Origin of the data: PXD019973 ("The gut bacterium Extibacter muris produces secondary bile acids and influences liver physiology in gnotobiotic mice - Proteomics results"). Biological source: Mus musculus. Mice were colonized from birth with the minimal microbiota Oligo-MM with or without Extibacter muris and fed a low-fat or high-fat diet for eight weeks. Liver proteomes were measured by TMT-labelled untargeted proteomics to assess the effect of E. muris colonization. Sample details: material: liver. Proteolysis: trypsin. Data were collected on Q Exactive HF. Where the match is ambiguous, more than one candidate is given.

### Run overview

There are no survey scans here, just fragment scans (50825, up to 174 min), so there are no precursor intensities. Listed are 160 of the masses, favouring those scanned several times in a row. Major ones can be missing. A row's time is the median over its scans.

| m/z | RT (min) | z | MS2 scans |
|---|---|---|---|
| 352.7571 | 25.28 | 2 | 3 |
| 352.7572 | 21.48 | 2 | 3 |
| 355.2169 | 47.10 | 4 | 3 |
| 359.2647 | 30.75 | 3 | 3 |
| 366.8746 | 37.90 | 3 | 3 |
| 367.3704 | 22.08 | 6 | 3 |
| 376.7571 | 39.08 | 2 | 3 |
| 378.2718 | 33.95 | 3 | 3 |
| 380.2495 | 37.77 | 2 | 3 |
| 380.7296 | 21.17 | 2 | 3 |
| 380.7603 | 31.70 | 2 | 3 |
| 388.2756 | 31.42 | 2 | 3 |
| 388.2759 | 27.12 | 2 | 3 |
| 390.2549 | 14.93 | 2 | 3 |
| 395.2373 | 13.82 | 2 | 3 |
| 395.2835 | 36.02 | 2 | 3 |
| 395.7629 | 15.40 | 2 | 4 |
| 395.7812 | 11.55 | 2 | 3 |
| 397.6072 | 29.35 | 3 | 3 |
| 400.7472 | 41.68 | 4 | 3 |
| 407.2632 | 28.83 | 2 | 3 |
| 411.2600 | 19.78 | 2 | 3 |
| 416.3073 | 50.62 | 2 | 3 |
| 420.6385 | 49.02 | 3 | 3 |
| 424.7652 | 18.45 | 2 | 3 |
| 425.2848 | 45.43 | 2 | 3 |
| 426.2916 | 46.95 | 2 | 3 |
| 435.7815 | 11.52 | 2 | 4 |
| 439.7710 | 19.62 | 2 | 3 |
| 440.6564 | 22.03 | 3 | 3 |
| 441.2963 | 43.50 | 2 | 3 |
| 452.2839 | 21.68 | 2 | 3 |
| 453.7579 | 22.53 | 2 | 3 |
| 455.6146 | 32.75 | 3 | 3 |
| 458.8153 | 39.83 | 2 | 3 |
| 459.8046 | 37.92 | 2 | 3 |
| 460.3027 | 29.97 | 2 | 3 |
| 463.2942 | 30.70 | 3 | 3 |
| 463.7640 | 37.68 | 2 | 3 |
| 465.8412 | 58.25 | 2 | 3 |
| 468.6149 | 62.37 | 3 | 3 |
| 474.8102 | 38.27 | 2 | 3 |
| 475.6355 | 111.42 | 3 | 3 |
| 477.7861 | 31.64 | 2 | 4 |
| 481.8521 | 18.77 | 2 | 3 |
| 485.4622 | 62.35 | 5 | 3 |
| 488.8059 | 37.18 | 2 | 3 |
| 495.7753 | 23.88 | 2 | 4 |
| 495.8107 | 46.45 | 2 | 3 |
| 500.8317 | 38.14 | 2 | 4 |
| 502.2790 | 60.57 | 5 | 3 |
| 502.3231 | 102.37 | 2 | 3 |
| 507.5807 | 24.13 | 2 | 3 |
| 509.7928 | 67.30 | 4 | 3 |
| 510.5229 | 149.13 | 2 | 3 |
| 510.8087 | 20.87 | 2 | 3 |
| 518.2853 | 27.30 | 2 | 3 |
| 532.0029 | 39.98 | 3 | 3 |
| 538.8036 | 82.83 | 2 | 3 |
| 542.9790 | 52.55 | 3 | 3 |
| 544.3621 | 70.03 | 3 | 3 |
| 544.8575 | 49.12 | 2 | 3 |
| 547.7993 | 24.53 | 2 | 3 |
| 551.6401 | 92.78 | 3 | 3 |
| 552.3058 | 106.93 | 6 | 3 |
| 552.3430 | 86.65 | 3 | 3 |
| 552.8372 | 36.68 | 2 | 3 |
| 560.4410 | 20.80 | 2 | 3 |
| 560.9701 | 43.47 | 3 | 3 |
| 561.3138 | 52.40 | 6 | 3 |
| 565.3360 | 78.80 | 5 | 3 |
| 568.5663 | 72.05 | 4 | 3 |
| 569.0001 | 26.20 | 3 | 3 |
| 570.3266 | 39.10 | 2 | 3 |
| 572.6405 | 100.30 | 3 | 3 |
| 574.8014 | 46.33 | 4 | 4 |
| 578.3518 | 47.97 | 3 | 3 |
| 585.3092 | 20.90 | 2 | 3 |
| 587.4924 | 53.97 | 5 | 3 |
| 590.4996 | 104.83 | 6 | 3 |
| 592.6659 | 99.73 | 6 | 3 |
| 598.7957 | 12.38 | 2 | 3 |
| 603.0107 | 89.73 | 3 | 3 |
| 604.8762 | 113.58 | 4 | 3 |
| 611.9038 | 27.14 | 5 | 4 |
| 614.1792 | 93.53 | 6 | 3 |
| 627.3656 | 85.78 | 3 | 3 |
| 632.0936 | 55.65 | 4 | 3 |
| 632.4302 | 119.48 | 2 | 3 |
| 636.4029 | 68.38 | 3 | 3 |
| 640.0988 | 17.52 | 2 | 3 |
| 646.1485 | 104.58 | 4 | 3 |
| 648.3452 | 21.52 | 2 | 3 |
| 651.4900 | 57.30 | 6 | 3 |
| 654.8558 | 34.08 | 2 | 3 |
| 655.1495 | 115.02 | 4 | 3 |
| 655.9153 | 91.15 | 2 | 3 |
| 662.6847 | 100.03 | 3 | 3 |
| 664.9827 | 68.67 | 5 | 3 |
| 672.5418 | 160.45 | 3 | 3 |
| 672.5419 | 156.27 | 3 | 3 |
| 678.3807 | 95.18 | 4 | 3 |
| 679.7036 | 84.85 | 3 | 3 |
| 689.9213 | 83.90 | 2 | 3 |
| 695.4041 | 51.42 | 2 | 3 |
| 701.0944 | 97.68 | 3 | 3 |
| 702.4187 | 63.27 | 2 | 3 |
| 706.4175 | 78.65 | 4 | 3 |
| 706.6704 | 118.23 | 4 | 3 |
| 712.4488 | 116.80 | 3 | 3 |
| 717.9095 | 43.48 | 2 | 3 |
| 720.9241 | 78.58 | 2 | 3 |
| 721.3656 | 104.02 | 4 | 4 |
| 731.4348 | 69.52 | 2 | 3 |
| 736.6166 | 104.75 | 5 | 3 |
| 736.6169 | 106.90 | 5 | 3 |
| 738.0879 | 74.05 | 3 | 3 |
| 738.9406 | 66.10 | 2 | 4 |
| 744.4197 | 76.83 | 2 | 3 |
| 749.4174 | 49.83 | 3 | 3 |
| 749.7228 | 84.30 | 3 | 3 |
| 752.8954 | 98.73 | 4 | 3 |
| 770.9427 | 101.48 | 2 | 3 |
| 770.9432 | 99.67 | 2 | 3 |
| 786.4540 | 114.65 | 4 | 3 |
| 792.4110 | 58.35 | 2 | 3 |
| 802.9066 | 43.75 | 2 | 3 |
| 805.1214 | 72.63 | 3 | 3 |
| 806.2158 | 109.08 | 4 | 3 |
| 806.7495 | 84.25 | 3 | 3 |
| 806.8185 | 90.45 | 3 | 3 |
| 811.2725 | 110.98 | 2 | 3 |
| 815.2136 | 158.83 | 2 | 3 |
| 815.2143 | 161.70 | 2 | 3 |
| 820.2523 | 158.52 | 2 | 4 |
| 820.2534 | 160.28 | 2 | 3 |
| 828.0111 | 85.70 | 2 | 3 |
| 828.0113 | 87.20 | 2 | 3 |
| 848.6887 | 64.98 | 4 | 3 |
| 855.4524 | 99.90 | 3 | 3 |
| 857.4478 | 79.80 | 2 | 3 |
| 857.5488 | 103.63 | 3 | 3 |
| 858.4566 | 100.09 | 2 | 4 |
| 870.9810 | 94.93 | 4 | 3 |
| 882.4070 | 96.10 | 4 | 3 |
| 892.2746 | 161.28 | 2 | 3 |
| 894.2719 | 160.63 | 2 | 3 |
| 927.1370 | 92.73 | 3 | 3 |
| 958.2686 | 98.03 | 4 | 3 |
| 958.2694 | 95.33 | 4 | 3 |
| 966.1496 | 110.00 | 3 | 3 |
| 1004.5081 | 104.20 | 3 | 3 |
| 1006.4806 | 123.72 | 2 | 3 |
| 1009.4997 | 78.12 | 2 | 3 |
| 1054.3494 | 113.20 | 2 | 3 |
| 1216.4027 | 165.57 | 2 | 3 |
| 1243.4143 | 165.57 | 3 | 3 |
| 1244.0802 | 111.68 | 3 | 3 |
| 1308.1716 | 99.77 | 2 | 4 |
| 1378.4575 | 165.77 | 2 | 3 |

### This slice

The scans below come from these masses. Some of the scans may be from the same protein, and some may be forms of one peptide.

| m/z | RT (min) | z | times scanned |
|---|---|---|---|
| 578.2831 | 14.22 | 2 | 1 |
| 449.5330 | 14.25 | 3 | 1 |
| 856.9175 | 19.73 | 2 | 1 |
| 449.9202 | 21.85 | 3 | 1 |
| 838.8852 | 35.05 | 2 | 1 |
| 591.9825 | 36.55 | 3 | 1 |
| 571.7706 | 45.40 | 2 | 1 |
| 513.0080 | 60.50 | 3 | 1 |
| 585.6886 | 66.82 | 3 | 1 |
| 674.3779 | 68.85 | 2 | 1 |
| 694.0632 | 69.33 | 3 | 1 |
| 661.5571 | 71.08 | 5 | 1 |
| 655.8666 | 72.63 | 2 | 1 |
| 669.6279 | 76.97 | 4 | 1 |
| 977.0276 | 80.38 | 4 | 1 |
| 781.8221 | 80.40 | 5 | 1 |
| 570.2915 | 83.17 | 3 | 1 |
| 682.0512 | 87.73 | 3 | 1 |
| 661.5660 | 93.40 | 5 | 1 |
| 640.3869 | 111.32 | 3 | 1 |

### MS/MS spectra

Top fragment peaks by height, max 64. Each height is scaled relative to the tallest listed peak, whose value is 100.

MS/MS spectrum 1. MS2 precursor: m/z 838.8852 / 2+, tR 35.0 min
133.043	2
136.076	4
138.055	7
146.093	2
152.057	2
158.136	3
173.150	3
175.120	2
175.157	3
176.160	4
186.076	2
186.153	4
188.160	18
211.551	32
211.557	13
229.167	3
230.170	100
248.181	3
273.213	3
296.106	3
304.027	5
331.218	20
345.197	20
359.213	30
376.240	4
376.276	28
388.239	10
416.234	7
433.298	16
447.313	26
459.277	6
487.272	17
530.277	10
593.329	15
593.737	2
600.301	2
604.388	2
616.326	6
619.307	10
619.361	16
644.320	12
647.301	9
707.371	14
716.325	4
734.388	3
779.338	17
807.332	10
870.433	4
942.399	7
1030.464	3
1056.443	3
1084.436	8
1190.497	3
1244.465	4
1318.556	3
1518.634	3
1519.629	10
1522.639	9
Peaks accounted for: 133.043 [imm. C(cam)], 136.076 [imm. Y], 230.170 [whole tag], 331.218 [a(1)], 359.213 [b(1)], 376.276 [y(1)], 433.298 [y(2)], 459.277 [a(2)], 487.272 [b(2)], 593.329 [y(3)], 619.307 [a(3)], 647.301 [b(3)], 707.371 [y(4)], 779.338 [a(4)], 807.332 [b(4)], 870.433 [y(5)], 1030.464 [y(6)], 1056.443 [a(6)], 1084.436 [b(6)], 1190.497 [y(7)], 1244.465 [b(7)], 1318.556 [y(8)]
Proposed peptide: [TMT6plex]-EQC[Carbamidomethyl]C[Carbamidomethyl]YNC[Carbamidomethyl]GK[TMT6plex]
How sure: very high, 99%

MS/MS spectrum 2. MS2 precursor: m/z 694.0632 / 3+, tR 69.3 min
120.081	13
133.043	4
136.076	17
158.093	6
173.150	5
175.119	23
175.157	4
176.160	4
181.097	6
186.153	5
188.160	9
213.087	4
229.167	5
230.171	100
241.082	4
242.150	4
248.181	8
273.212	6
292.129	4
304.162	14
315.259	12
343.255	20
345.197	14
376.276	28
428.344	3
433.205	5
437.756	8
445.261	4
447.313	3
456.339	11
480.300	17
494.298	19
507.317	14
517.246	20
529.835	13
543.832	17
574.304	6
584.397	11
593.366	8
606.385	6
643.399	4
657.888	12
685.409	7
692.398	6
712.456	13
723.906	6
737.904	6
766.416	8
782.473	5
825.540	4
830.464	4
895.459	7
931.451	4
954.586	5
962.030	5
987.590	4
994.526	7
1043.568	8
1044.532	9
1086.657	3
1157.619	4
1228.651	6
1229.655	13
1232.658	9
Peaks accounted for: 133.043 [imm. C(cam)], 230.171 [whole tag], 345.197 [b(1)], 376.276 [y(1)], 437.756 [b(4)^2], 494.298 [b(5)^2], 507.317 [y(2)], 517.246 [b(3)], 543.832 [b(6)^2], 593.366 [b(7)^2], 606.385 [y(3)], 643.399 [internal GDK[TMT6plex]L], 657.888 [b(8)^2], 737.904 [b(9)^2], 766.416 [y(4)], 782.473 [y(9)^2], 895.459 [y(5)], 987.590 [b(5)], 994.526 [y(6)], 1086.657 [b(6)]
Proposed peptide: [TMT6plex]-DGDK[TMT6plex]LVVEC[Carbamidomethyl]VMK[TMT6plex]
How sure: very high, 99%

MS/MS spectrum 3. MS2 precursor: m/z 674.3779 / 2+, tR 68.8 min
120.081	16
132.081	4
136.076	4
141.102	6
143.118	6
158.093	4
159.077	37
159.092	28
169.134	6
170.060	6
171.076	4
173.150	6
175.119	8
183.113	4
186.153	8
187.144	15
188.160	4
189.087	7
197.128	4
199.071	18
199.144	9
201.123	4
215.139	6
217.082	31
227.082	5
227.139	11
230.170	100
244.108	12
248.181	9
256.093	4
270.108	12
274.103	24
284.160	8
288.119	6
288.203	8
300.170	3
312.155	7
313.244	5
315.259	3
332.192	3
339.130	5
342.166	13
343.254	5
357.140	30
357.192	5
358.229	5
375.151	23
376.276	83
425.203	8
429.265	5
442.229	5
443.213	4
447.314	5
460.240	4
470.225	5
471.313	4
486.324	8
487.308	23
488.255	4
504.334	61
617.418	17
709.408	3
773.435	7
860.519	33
Peaks accounted for: 159.077 [b(2)], 159.092 [imm. W], 187.144 [internal TL-28], 189.087 [internal DT-28], 197.128 [internal TL-18], 199.071 [internal DT-18], 215.139 [internal TL], 217.082 [internal DT], 230.170 [whole tag], 244.108 [internal WG], 256.093 [b(3)-18], 270.108 [internal ADT-18], 274.103 [b(3)], 288.119 [internal ADT], 300.170 [internal LW], 357.140 [b(4)-18], 357.192 [internal LWG], 375.151 [b(4)], 376.276 [y(1)], 470.225 [b(5)-18], 486.324 [y(2)-18], 487.308 [y(6)^2], 504.334 [y(2)], 617.418 [y(3)], 860.519 [y(5)]
Proposed peptide: SADTLWGIQK[TMT6plex]
How sure: very high, 99%

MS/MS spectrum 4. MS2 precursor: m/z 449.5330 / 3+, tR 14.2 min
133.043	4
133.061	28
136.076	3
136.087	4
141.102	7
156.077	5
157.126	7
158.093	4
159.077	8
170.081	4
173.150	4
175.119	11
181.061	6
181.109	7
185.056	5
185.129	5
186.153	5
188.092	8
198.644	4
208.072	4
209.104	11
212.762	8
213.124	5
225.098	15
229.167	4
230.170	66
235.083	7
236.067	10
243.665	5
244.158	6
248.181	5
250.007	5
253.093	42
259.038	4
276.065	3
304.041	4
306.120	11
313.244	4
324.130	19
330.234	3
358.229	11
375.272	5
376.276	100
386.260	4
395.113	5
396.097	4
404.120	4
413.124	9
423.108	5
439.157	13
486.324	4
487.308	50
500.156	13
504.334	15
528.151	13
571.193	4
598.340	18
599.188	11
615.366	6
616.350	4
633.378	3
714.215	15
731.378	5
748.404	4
Peaks accounted for: 133.043 [imm. C(cam)], 230.170 [whole tag], 244.158 [y(2)-17^2], 276.065 [b(2)], 324.130 [internal DHA], 376.276 [y(1)], 413.124 [b(7)-18^2], 439.157 [internal DHAD], 486.324 [y(2)-18], 487.308 [y(2)-17], 500.156 [a(4)], 504.334 [y(2)], 528.151 [b(4)], 571.193 [a(5)], 599.188 [b(5)], 615.366 [y(3)-18], 616.350 [y(3)-17], 633.378 [y(3)], 714.215 [b(6)], 731.378 [y(4)-17], 748.404 [y(4)]
Proposed peptide: DC[Carbamidomethyl]DHADEQK[TMT6plex]
How sure: high, 95%

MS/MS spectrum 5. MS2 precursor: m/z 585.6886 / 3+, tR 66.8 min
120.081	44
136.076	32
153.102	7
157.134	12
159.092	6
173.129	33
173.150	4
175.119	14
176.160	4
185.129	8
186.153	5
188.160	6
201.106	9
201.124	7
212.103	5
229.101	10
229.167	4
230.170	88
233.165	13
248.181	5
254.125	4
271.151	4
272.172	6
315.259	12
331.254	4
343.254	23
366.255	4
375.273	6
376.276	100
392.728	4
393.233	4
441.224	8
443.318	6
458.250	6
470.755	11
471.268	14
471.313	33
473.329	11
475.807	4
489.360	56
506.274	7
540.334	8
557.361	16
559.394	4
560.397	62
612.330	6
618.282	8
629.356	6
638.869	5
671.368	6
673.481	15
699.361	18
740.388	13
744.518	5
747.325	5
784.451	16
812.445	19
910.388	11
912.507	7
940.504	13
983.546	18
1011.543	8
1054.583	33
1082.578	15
Peaks accounted for: 173.129 [a(2)], 201.124 [b(2)], 230.170 [whole tag], 376.276 [y(1)], 470.755 [b(8)^2], 471.268 [b(4)], 489.360 [y(2)], 506.274 [b(9)^2], 560.397 [y(3)], 671.368 [a(6)], 673.481 [y(4)], 699.361 [b(6)], 744.518 [y(5)], 784.451 [a(7)], 812.445 [b(7)], 912.507 [a(8)], 940.504 [b(8)], 983.546 [a(9)], 1011.543 [b(9)], 1054.583 [a(10)], 1082.578 [b(10)]
Proposed peptide: SINRPMLQAAIALK[TMT6plex]
How sure: very high, 99%

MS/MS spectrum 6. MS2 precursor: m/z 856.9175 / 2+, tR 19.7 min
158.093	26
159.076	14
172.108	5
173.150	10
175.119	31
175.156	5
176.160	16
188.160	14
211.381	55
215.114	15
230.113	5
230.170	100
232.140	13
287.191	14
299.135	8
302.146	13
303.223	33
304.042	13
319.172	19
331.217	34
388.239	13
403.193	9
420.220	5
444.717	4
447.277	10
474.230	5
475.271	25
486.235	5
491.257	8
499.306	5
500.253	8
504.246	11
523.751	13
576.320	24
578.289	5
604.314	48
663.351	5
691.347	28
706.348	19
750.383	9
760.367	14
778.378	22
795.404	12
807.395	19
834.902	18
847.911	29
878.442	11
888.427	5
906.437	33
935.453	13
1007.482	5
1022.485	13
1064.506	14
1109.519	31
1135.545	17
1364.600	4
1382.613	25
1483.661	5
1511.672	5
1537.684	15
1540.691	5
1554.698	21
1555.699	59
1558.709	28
Peaks accounted for: 158.093 [y(1)-17], 159.076 [internal TG], 175.119 [y(1)], 215.114 [y(2)-17], 230.113 [internal QT], 230.170 [whole tag], 232.140 [y(2)], 302.146 [y(3)-17], 303.223 [a(1)], 319.172 [y(3)], 331.217 [b(1)], 388.239 [b(2)], 403.193 [y(4)-17], 420.220 [y(4)], 447.277 [a(3)], 474.230 [y(5)-17], 475.271 [b(3)], 491.257 [y(5)], 576.320 [a(4)], 578.289 [y(6)], 604.314 [b(4)], 663.351 [a(5)], 691.347 [b(5)], 706.348 [y(8)], 750.383 [a(6)], 760.367 [b(6)-18], 778.378 [b(6)], 807.395 [y(9)], 847.911 [p-18^2], 878.442 [a(7)], 888.427 [b(7)-18], 906.437 [b(7)], 935.453 [y(10)], 1007.482 [b(8)], 1022.485 [y(11)], 1064.506 [b(9)], 1109.519 [y(12)], 1135.545 [b(10)], 1364.600 [y(15)-18], 1382.613 [y(15)]
Proposed peptide: [TMT6plex]-TGSESSQTGASATSGR
How sure: very high, 99%

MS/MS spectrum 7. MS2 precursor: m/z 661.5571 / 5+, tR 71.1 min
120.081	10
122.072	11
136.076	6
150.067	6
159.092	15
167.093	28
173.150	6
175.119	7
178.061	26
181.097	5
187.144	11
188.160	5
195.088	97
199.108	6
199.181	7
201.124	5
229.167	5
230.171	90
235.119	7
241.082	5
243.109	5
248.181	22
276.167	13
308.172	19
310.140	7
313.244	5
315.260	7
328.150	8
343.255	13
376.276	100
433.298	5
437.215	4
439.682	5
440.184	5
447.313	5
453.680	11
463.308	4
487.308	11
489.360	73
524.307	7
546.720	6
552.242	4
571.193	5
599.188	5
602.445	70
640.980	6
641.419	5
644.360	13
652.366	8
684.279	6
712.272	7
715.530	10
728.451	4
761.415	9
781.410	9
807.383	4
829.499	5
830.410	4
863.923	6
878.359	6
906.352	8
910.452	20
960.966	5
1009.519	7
Peaks accounted for: 159.092 [imm. W], 167.093 [a(2)], 181.097 [internal PT-18], 195.088 [b(2)], 199.108 [internal PT], 230.171 [whole tag], 243.109 [internal NQ], 308.172 [b(3)], 310.140 [internal PTE-18], 328.150 [internal PTE], 376.276 [y(1)], 437.215 [b(4)], 453.680 [b(8)^2], 487.308 [internal EK[TMT6plex]], 489.360 [y(2)], 546.720 [b(9)^2], 552.242 [b(5)], 602.445 [y(3)], 640.980 [b(14)^3], 684.279 [a(6)], 712.272 [b(6)], 715.530 [y(4)], 728.451 [internal QIEK[TMT6plex]], 878.359 [a(8)], 906.352 [b(8)], 960.966 [b(14)^2]
Proposed peptide: GHIEDC[Carbamidomethyl]GHWTQIEK[TMT6plex]PTEVNQILIK[TMT6plex]
How sure: very high, 99%

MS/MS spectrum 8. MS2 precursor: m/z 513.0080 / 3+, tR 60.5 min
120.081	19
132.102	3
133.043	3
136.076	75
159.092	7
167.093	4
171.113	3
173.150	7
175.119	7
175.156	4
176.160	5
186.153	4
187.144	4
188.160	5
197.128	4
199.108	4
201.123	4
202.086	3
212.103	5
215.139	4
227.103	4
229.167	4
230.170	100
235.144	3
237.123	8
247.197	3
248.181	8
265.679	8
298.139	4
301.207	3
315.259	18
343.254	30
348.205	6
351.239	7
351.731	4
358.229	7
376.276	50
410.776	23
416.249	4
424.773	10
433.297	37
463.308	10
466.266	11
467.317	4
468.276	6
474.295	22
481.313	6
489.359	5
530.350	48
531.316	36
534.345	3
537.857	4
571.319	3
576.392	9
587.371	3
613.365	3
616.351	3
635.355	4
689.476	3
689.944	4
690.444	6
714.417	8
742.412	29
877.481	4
Peaks accounted for: 120.081 [imm. F], 230.170 [whole tag], 351.239 [b(2)^2], 376.276 [y(1)], 424.773 [b(3)^2], 463.308 [y(2)], 481.313 [b(4)^2], 537.857 [b(5)^2], 576.392 [y(3)], 689.476 [y(4)]
Proposed peptide: [TMT6plex]-K[TMT6plex]NFILSK[TMT6plex]
How sure: very high, 99%

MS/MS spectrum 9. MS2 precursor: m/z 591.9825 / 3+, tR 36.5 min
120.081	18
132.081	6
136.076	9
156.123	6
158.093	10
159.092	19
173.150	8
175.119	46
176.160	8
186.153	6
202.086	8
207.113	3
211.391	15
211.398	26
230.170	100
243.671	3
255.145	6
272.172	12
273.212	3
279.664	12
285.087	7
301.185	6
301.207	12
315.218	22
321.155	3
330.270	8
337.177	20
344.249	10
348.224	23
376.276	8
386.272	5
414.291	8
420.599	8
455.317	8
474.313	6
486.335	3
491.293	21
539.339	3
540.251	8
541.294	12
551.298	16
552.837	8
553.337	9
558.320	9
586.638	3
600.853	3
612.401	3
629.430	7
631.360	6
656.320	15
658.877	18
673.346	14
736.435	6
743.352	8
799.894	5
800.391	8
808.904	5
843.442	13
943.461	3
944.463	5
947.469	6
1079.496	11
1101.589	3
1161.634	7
Peaks accounted for: 120.081 [imm. F], 136.076 [imm. Y], 158.093 [y(1)-17], 175.119 [y(1)], 230.170 [whole tag], 279.664 [b(3)^2], 321.155 [y(2)-17], 337.177 [b(4)^2], 348.224 [y(3)^2], 386.272 [b(1)], 540.251 [b(8)^2], 541.294 [b(3)-17], 551.298 [y(7)^2], 558.320 [b(3)], 656.320 [b(4)-17], 673.346 [b(4)], 743.352 [b(5)-17], 1079.496 [b(8)], 1101.589 [y(7)]
Proposed peptide: [TMT6plex]-RGDDSFGDK[TMT6plex]YR
How sure: very high, 99%

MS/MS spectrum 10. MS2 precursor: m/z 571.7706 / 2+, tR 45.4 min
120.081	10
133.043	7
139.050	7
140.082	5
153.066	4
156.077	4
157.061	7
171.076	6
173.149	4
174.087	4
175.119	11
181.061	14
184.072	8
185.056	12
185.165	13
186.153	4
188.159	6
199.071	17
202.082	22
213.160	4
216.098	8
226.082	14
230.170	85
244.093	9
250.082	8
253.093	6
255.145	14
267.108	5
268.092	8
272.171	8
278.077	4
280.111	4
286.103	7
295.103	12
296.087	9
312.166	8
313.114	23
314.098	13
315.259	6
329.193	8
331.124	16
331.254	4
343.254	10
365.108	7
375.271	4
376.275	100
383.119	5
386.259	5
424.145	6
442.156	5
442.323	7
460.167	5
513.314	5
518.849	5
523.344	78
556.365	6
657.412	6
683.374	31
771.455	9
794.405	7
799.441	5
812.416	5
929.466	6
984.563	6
Peaks accounted for: 120.081 [imm. F], 133.043 [imm. C(cam)], 174.087 [internal SN-28], 184.072 [internal SN-18], 199.071 [b(2)-18], 202.082 [internal SN], 216.098 [internal NE-28], 226.082 [internal NE-18], 230.170 [whole tag], 244.093 [internal NE], 313.114 [b(3)-18], 314.098 [b(3)-17], 331.124 [b(3)], 376.275 [y(1)], 442.156 [b(4)-18], 460.167 [b(4)], 523.344 [y(2)], 683.374 [y(3)], 794.405 [y(4)-18], 812.416 [y(4)]
Proposed peptide: [Acetyl]-SSNEC[Carbamidomethyl]FK[TMT6plex]
How sure: very high, 99%

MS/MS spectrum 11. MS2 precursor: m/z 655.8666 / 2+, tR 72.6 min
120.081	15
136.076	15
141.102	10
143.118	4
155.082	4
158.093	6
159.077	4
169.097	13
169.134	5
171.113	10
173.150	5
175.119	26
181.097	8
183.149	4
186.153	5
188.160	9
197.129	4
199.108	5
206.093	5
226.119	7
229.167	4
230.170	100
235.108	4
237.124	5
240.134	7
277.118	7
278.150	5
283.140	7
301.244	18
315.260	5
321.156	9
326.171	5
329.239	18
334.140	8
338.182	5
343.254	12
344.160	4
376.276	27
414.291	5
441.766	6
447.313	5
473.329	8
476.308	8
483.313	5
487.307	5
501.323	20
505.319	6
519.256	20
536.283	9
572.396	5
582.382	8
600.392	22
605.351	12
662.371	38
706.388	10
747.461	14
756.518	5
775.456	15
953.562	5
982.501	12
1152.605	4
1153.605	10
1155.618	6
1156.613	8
Peaks accounted for: 120.081 [imm. F], 136.076 [imm. Y], 158.093 [y(1)-17], 175.119 [y(1)], 230.170 [whole tag], 301.244 [a(1)], 321.156 [y(2)-17], 329.239 [b(1)], 334.140 [internal FEG], 338.182 [y(2)], 476.308 [b(2)], 519.256 [y(4)-17], 536.283 [y(4)], 605.351 [b(3)], 662.371 [b(4)], 706.388 [y(6)], 747.461 [a(5)], 775.456 [b(5)], 982.501 [y(8)]
Proposed peptide: [TMT6plex]-VFEGIPTYR
How sure: very high, 99%

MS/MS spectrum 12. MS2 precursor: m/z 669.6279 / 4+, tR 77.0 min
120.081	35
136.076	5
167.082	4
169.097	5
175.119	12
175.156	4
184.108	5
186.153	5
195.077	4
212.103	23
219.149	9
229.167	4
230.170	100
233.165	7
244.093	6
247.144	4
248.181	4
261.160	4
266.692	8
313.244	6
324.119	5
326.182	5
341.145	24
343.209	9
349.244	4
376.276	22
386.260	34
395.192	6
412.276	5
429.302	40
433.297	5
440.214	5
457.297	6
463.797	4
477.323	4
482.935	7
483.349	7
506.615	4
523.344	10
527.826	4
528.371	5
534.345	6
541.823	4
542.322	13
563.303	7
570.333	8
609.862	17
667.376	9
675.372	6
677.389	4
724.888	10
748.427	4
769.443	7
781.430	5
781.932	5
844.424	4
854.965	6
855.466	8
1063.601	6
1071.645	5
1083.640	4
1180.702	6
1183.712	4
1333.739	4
Peaks accounted for: 120.081 [imm. F], 175.119 [y(1)], 230.170 [whole tag], 326.182 [y(3)-17], 341.145 [internal PNE], 343.209 [y(3)], 412.276 [b(2)-17], 429.302 [b(2)], 440.214 [internal PNEV], 609.862 [y(9)^2], 667.376 [y(10)^2], 724.888 [y(11)^2], 769.443 [b(5)], 781.430 [y(12)^2], 781.932 [y(12)^2 iso1], 854.965 [y(13)^2], 855.466 [y(13)^2 iso1], 1071.645 [y(8)], 1333.739 [y(10)]
Proposed peptide: AK[TMT6plex]PNEVVFLDDFGSNLK[TMT6plex]PAR
How sure: very high, 99%

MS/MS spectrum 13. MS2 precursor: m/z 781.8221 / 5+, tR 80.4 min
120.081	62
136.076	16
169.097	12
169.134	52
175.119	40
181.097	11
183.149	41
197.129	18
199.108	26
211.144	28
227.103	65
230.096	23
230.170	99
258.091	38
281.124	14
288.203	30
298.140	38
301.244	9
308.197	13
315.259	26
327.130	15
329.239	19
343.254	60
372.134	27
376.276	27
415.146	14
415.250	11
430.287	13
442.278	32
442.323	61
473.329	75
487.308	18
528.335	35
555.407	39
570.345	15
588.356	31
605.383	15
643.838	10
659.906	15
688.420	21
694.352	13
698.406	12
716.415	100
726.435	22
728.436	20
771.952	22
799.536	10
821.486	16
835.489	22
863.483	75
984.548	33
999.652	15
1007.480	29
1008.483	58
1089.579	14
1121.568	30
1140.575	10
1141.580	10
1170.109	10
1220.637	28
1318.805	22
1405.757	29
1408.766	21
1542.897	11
Peaks accounted for: 120.081 [imm. F], 136.076 [imm. Y], 175.119 [y(1)], 230.170 [whole tag], 288.203 [y(2)], 298.140 [internal PEA], 301.244 [a(1)], 308.197 [internal PLP], 327.130 [internal PND], 329.239 [b(1)], 372.134 [internal PC[Carbamidomethyl]N], 430.287 [b(2)], 442.278 [y(4)], 487.308 [b(3)], 570.345 [b(4)-18], 588.356 [b(4)], 659.906 [y(10)^2], 688.420 [a(5)], 698.406 [b(5)-18], 716.415 [b(5)], 728.436 [y(11)^2], 771.952 [y(12)^2], 799.536 [y(5)], 821.486 [y(13)^2], 835.489 [a(6)], 863.483 [b(6)], 984.548 [y(16)^2], 999.652 [y(7)], 1089.579 [b(8)], 1170.109 [y(19)^2], 1318.805 [y(10)], 1408.766 [y(24)^2], 1542.897 [y(12)]
Proposed peptide: [TMT6plex]-VTGTQFPEAPLPVPC[Carbamidomethyl]NPNDVSHGYVTVK[TMT6plex]PGIR
How sure: very high, 99%

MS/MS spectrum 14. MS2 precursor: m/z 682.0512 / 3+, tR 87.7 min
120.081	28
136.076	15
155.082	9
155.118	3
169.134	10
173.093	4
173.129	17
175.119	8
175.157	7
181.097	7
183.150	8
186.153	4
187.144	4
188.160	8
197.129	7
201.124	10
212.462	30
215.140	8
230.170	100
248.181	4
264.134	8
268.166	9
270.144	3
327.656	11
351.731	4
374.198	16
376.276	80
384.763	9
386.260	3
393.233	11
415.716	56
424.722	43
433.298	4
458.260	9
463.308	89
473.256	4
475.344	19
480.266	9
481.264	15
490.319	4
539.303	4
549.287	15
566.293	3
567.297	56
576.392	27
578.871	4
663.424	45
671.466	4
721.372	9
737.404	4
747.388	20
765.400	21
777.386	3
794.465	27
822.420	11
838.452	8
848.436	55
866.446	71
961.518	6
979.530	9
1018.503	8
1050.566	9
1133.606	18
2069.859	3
Peaks accounted for: 136.076 [imm. Y], 155.082 [internal AT-18], 173.093 [internal AT], 173.129 [internal TV-28], 187.144 [internal TI-28], 197.129 [internal TI-18], 201.124 [internal TV], 215.140 [internal TI], 230.170 [whole tag], 376.276 [y(1)], 393.233 [b(1)], 463.308 [y(2)], 480.266 [b(2)], 539.303 [a(3)], 549.287 [b(3)-18], 567.297 [b(3)], 576.392 [y(3)], 663.424 [y(4)], 737.404 [a(5)], 747.388 [b(5)-18], 765.400 [b(5)], 794.465 [y(5)], 838.452 [a(6)], 848.436 [b(6)-18], 866.446 [b(6)], 961.518 [b(7)-18], 979.530 [b(7)], 1050.566 [b(8)], 1133.606 [b(9)-18]
Proposed peptide: [TMT6plex]-YSSPTTIATVMSLSK[TMT6plex]
How sure: very high, 99%

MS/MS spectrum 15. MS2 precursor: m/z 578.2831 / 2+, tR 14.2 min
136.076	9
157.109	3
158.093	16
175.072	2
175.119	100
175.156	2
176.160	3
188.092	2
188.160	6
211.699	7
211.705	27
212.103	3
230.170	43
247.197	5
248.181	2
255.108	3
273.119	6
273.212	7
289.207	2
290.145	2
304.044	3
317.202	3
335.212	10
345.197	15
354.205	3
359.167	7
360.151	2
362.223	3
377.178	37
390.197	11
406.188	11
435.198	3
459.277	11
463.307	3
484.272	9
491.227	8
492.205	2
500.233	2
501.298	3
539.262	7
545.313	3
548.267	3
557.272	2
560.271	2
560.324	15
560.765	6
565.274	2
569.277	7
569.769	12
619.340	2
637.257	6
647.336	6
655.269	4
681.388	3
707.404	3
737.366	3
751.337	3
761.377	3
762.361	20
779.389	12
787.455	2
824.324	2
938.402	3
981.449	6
Peaks accounted for: 136.076 [imm. Y], 157.109 [y(1)-18], 158.093 [y(1)-17], 175.119 [y(1)], 230.170 [whole tag], 273.119 [y(2)-17], 290.145 [y(2)], 317.202 [a(1)], 345.197 [b(1)], 359.167 [y(3)-18], 360.151 [y(3)-17], 377.178 [y(3)], 390.197 [b(4)^2], 406.188 [y(6)^2], 435.198 [internal RYD], 484.272 [b(2)-17], 491.227 [b(6)^2], 492.205 [y(4)], 501.298 [b(2)], 569.277 [p-18^2], 569.769 [p-17^2], 637.257 [y(5)-18], 647.336 [b(3)-17], 655.269 [y(5)], 761.377 [b(4)-18], 762.361 [b(4)-17], 779.389 [b(4)], 981.449 [b(6)]
Proposed peptide: [TMT6plex]-DRYDSDR
How sure: very high, 99%

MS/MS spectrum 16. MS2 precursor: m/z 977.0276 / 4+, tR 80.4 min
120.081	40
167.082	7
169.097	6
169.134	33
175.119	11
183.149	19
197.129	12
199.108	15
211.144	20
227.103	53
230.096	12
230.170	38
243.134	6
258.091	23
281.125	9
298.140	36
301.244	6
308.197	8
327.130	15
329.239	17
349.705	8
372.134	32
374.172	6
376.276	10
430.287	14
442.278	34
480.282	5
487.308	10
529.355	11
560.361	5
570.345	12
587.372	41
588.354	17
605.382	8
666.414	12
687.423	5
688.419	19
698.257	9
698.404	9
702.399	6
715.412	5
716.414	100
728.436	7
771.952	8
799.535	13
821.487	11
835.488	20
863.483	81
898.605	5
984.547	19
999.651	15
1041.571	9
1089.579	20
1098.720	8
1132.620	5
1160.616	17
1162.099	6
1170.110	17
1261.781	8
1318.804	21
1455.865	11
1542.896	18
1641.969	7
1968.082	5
The same neutral mass as scan 13, at another charge and at about the same time. The peaks in common include that scan's y(7), y(10), y(11)^2, y(12), y(12)^2, y(13)^2, y(16)^2 and y(19)^2.
Peaks accounted for: 120.081 [imm. F], 169.097 [internal AP], 169.134 [internal PV-28], 175.119 [y(1)], 183.149 [internal PL-28], 197.129 [internal PV], 199.108 [internal PE-28], 211.144 [internal PL], 227.103 [internal PE], 230.096 [internal PC[Carbamidomethyl]-28], 230.170 [whole tag], 258.091 [internal PC[Carbamidomethyl]], 298.140 [internal PEA], 301.244 [a(1)], 308.197 [internal PLP], 327.130 [internal PND], 329.239 [b(1)], 372.134 [internal PC[Carbamidomethyl]N], 374.172 [internal FPE], 430.287 [b(2)], 442.278 [y(4)], 487.308 [b(3)], 560.361 [a(4)], 570.345 [b(4)-18], 588.354 [b(4)], 688.419 [a(5)], 698.257 [internal PC[Carbamidomethyl]NPND], 698.404 [b(5)-18], 716.414 [b(5)], 728.436 [y(11)^2], 771.952 [y(12)^2], 799.535 [y(5)], 821.487 [y(13)^2], 835.488 [a(6)], 863.483 [b(6)], 898.605 [y(6)], 984.547 [y(16)^2], 999.651 [y(7)], 1041.571 [y(17)^2], 1089.579 [b(8)], 1098.720 [y(8)], 1132.620 [a(9)], 1160.616 [b(9)], 1170.110 [y(19)^2], 1261.781 [y(9)], 1318.804 [y(10)], 1455.865 [y(11)], 1542.896 [y(12)], 1641.969 [y(13)], 1968.082 [y(16)]
Proposed peptide: [TMT6plex]-VTGTQFPEAPLPVPC[Carbamidomethyl]NPNDVSHGYVTVK[TMT6plex]PGIR
How sure: very high, 99%

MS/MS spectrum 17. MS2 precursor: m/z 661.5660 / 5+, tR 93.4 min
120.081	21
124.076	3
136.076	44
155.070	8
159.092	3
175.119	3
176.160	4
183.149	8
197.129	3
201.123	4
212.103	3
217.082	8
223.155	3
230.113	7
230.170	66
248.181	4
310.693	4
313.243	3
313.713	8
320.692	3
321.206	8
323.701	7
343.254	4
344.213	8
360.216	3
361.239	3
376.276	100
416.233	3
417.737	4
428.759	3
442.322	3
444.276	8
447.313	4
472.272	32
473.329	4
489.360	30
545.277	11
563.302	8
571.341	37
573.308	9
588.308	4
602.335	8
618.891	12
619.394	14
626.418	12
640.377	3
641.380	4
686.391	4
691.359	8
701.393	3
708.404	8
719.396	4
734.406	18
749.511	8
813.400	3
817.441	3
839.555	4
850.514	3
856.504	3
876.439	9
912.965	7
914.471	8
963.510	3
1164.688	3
Peaks accounted for: 136.076 [imm. Y], 201.123 [internal LS], 212.103 [internal TQ-18], 217.082 [internal SE], 230.113 [internal TQ], 230.170 [whole tag], 313.713 [y(3)^2], 344.213 [b(1)], 376.276 [y(1)], 428.759 [y(5)^2], 444.276 [a(2)], 472.272 [b(2)], 489.360 [y(2)], 571.341 [b(3)], 602.335 [internal K[TMT6plex]ED], 626.418 [y(3)], 734.406 [b(4)], 817.441 [b(5)-18], 856.504 [y(5)], 963.510 [b(6)]
Proposed peptide: [TMT6plex]-NQVYTQLSEVDQVK[TMT6plex]EDLTEHIK[TMT6plex]
How sure: high, 90%

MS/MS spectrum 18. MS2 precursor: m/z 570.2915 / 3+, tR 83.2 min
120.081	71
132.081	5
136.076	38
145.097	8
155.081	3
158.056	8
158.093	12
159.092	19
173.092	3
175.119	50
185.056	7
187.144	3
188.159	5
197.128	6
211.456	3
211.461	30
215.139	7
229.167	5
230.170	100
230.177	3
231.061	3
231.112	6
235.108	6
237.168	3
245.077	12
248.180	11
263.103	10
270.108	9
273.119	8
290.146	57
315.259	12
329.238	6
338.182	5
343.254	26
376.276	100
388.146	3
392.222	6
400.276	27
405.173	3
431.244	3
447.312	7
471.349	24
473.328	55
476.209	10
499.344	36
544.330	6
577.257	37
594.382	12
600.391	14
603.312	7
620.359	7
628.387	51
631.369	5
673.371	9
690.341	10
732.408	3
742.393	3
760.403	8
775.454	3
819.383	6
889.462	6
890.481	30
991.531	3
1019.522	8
Peaks accounted for: 120.081 [imm. F], 145.097 [internal TA-28], 155.081 [internal TA-18], 158.093 [y(1)-17], 173.092 [internal TA], 175.119 [y(1)], 187.144 [internal IT-28], 197.128 [internal IT-18], 215.139 [internal IT], 230.170 [whole tag], 231.061 [internal DD], 235.108 [internal FD-28], 245.077 [internal DE], 263.103 [internal FD], 273.119 [y(2)-17], 290.146 [y(2)], 315.259 [a(1)], 343.254 [b(1)], 388.146 [y(3)-17], 400.276 [b(2)], 405.173 [y(3)], 471.349 [a(3)], 476.209 [y(4)], 499.344 [b(3)], 577.257 [y(5)], 600.391 [a(4)], 628.387 [b(4)], 690.341 [y(6)], 775.454 [b(5)], 819.383 [y(7)], 890.481 [b(6)], 991.531 [a(7)], 1019.522 [b(7)]
Proposed peptide: [TMT6plex]-LGVEFDEITADDR
How sure: very high, 99%

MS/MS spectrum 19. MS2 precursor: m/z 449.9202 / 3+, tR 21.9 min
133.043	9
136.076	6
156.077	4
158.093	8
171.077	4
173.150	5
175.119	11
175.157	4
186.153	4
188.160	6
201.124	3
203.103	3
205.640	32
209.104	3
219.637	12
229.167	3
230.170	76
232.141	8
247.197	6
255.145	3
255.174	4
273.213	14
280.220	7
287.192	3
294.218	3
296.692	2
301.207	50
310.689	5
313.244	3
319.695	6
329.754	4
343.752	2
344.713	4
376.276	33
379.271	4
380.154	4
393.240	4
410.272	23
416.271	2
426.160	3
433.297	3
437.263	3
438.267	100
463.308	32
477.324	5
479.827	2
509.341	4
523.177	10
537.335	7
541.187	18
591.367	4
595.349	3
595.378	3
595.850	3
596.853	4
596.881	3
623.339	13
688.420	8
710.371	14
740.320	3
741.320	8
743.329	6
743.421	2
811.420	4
Peaks accounted for: 133.043 [imm. C(cam)], 201.124 [internal VT], 219.637 [b(2)^2], 230.170 [whole tag], 273.213 [a(1)], 301.207 [b(1)], 310.689 [b(4)-18^2], 319.695 [b(4)^2], 376.276 [y(1)], 410.272 [a(2)], 438.267 [b(2)], 463.308 [y(2)], 509.341 [a(3)], 537.335 [b(3)], 623.339 [y(3)], 710.371 [y(4)], 811.420 [y(5)]
Proposed peptide: [TMT6plex]-AHVTSC[Carbamidomethyl]SK[TMT6plex]
How sure: very high, 99%

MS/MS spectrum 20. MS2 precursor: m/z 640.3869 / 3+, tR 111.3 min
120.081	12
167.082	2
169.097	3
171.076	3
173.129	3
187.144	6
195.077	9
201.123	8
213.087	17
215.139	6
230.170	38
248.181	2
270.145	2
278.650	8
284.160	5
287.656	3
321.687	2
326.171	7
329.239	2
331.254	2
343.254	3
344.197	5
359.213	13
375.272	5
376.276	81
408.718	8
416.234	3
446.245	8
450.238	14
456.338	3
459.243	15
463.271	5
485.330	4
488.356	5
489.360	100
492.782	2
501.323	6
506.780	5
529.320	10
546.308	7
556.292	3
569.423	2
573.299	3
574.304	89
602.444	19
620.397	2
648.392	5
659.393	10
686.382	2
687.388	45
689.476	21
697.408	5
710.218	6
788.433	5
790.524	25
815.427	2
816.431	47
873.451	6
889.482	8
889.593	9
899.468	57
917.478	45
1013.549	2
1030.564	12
Peaks accounted for: 173.129 [internal VT-28], 187.144 [internal TL-28], 201.123 [internal VT], 215.139 [internal TL], 230.170 [whole tag], 359.213 [b(1)], 376.276 [y(1)], 446.245 [b(2)], 489.360 [y(2)], 546.308 [a(3)], 556.292 [b(3)-18], 574.304 [b(3)], 602.444 [y(3)], 659.393 [a(4)], 687.388 [b(4)], 689.476 [y(4)], 788.433 [a(5)], 790.524 [y(5)], 816.431 [b(5)], 889.482 [a(6)], 889.593 [y(6)], 899.468 [b(6)-18], 917.478 [b(6)], 1030.564 [b(7)]
Proposed peptide: [TMT6plex]-ESQIETLVTSLLK[TMT6plex]
How sure: very high, 99%

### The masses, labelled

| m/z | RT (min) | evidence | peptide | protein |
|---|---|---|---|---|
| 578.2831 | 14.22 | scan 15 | [TMT6plex]-DRYDSDR | Eif4b |
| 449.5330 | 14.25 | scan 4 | DC[Carbamidomethyl]DHADEQK[TMT6plex] | Cnbp |
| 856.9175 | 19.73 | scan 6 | [TMT6plex]-TGSESSQTGASATSGR | Eif4b |
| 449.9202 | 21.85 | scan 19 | [TMT6plex]-AHVTSC[Carbamidomethyl]SK[TMT6plex] | Rnf114 |
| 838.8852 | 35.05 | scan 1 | [TMT6plex]-EQC[Carbamidomethyl]C[Carbamidomethyl]YNC[Carbamidomethyl]GK[TMT6plex] | Cnbp |
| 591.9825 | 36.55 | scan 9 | [TMT6plex]-RGDDSFGDK[TMT6plex]YR | Eif4b |
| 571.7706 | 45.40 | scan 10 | [Acetyl]-SSNEC[Carbamidomethyl]FK[TMT6plex] | Cnbp |
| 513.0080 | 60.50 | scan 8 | [TMT6plex]-K[TMT6plex]NFILSK[TMT6plex] | Rnf114 |
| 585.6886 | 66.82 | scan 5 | SINRPMLQAAIALK[TMT6plex] | Ephx2 |
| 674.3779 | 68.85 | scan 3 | SADTLWGIQK[TMT6plex] | Ldha |
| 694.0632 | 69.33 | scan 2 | [TMT6plex]-DGDK[TMT6plex]LVVEC[Carbamidomethyl]VMK[TMT6plex] | Fabp4 |
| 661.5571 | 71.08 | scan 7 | GHIEDC[Carbamidomethyl]GHWTQIEK[TMT6plex]PTEVNQILIK[TMT6plex] | Ephx2 |
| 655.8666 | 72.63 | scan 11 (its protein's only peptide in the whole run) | [TMT6plex]-VFEGIPTYR | Scarb1 (rests on one peptide) |
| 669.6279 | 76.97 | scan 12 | AK[TMT6plex]PNEVVFLDDFGSNLK[TMT6plex]PAR | Ephx2 |
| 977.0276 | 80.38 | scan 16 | [TMT6plex]-VTGTQFPEAPLPVPC[Carbamidomethyl]NPNDVSHGYVTVK[TMT6plex]PGIR | Ephx2 |
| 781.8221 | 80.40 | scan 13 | [TMT6plex]-VTGTQFPEAPLPVPC[Carbamidomethyl]NPNDVSHGYVTVK[TMT6plex]PGIR | Ephx2 |
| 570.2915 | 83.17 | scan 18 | [TMT6plex]-LGVEFDEITADDR | Fabp4 |
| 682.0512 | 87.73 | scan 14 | [TMT6plex]-YSSPTTIATVMSLSK[TMT6plex] | Ehhadh |
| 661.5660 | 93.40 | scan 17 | [TMT6plex]-NQVYTQLSEVDQVK[TMT6plex]EDLTEHIK[TMT6plex] | Mia2 |
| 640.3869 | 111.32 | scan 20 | [TMT6plex]-ESQIETLVTSLLK[TMT6plex] | Mia2 |

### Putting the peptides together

- Scans 1, 4 and 10: 3 peptides of CCHC-type zinc finger nucleic acid binding protein (Cnbp, P53996). These scans cover residues 2-8, 96-104 and 111-119 of its 178 residues.
- Scans 2 and 18: 2 peptides of Fatty acid-binding protein, adipocyte (Fabp4, P04117). These scans cover residues 67-79 and 110-121 of its 132 residues.
- Scans 5, 7, 12, 13 and 16: 4 peptides of Bifunctional epoxide hydrolase 2 (Ephx2, P34914). These scans cover residues 100-113, 175-194, 216-247 and 516-539 of its 554 residues.
- Scans 6, 9 and 15: 3 peptides of Eukaryotic translation initiation factor 4B (Eif4b, Q8BGD9). These scans cover residues 215-232 and 420-435 of its 611 residues.
- Scans 8 and 19: 2 peptides of E3 ubiquitin-protein ligase RNF114 (Rnf114, Q9ET26). These scans cover residues 97-103 and 106-113 of its 229 residues.
- Scans 17 and 20: 2 peptides of Melanoma inhibitory activity protein 2 (Mia2, Q91ZV0). These scans cover residues 858-870 and 929-950 of its 1396 residues.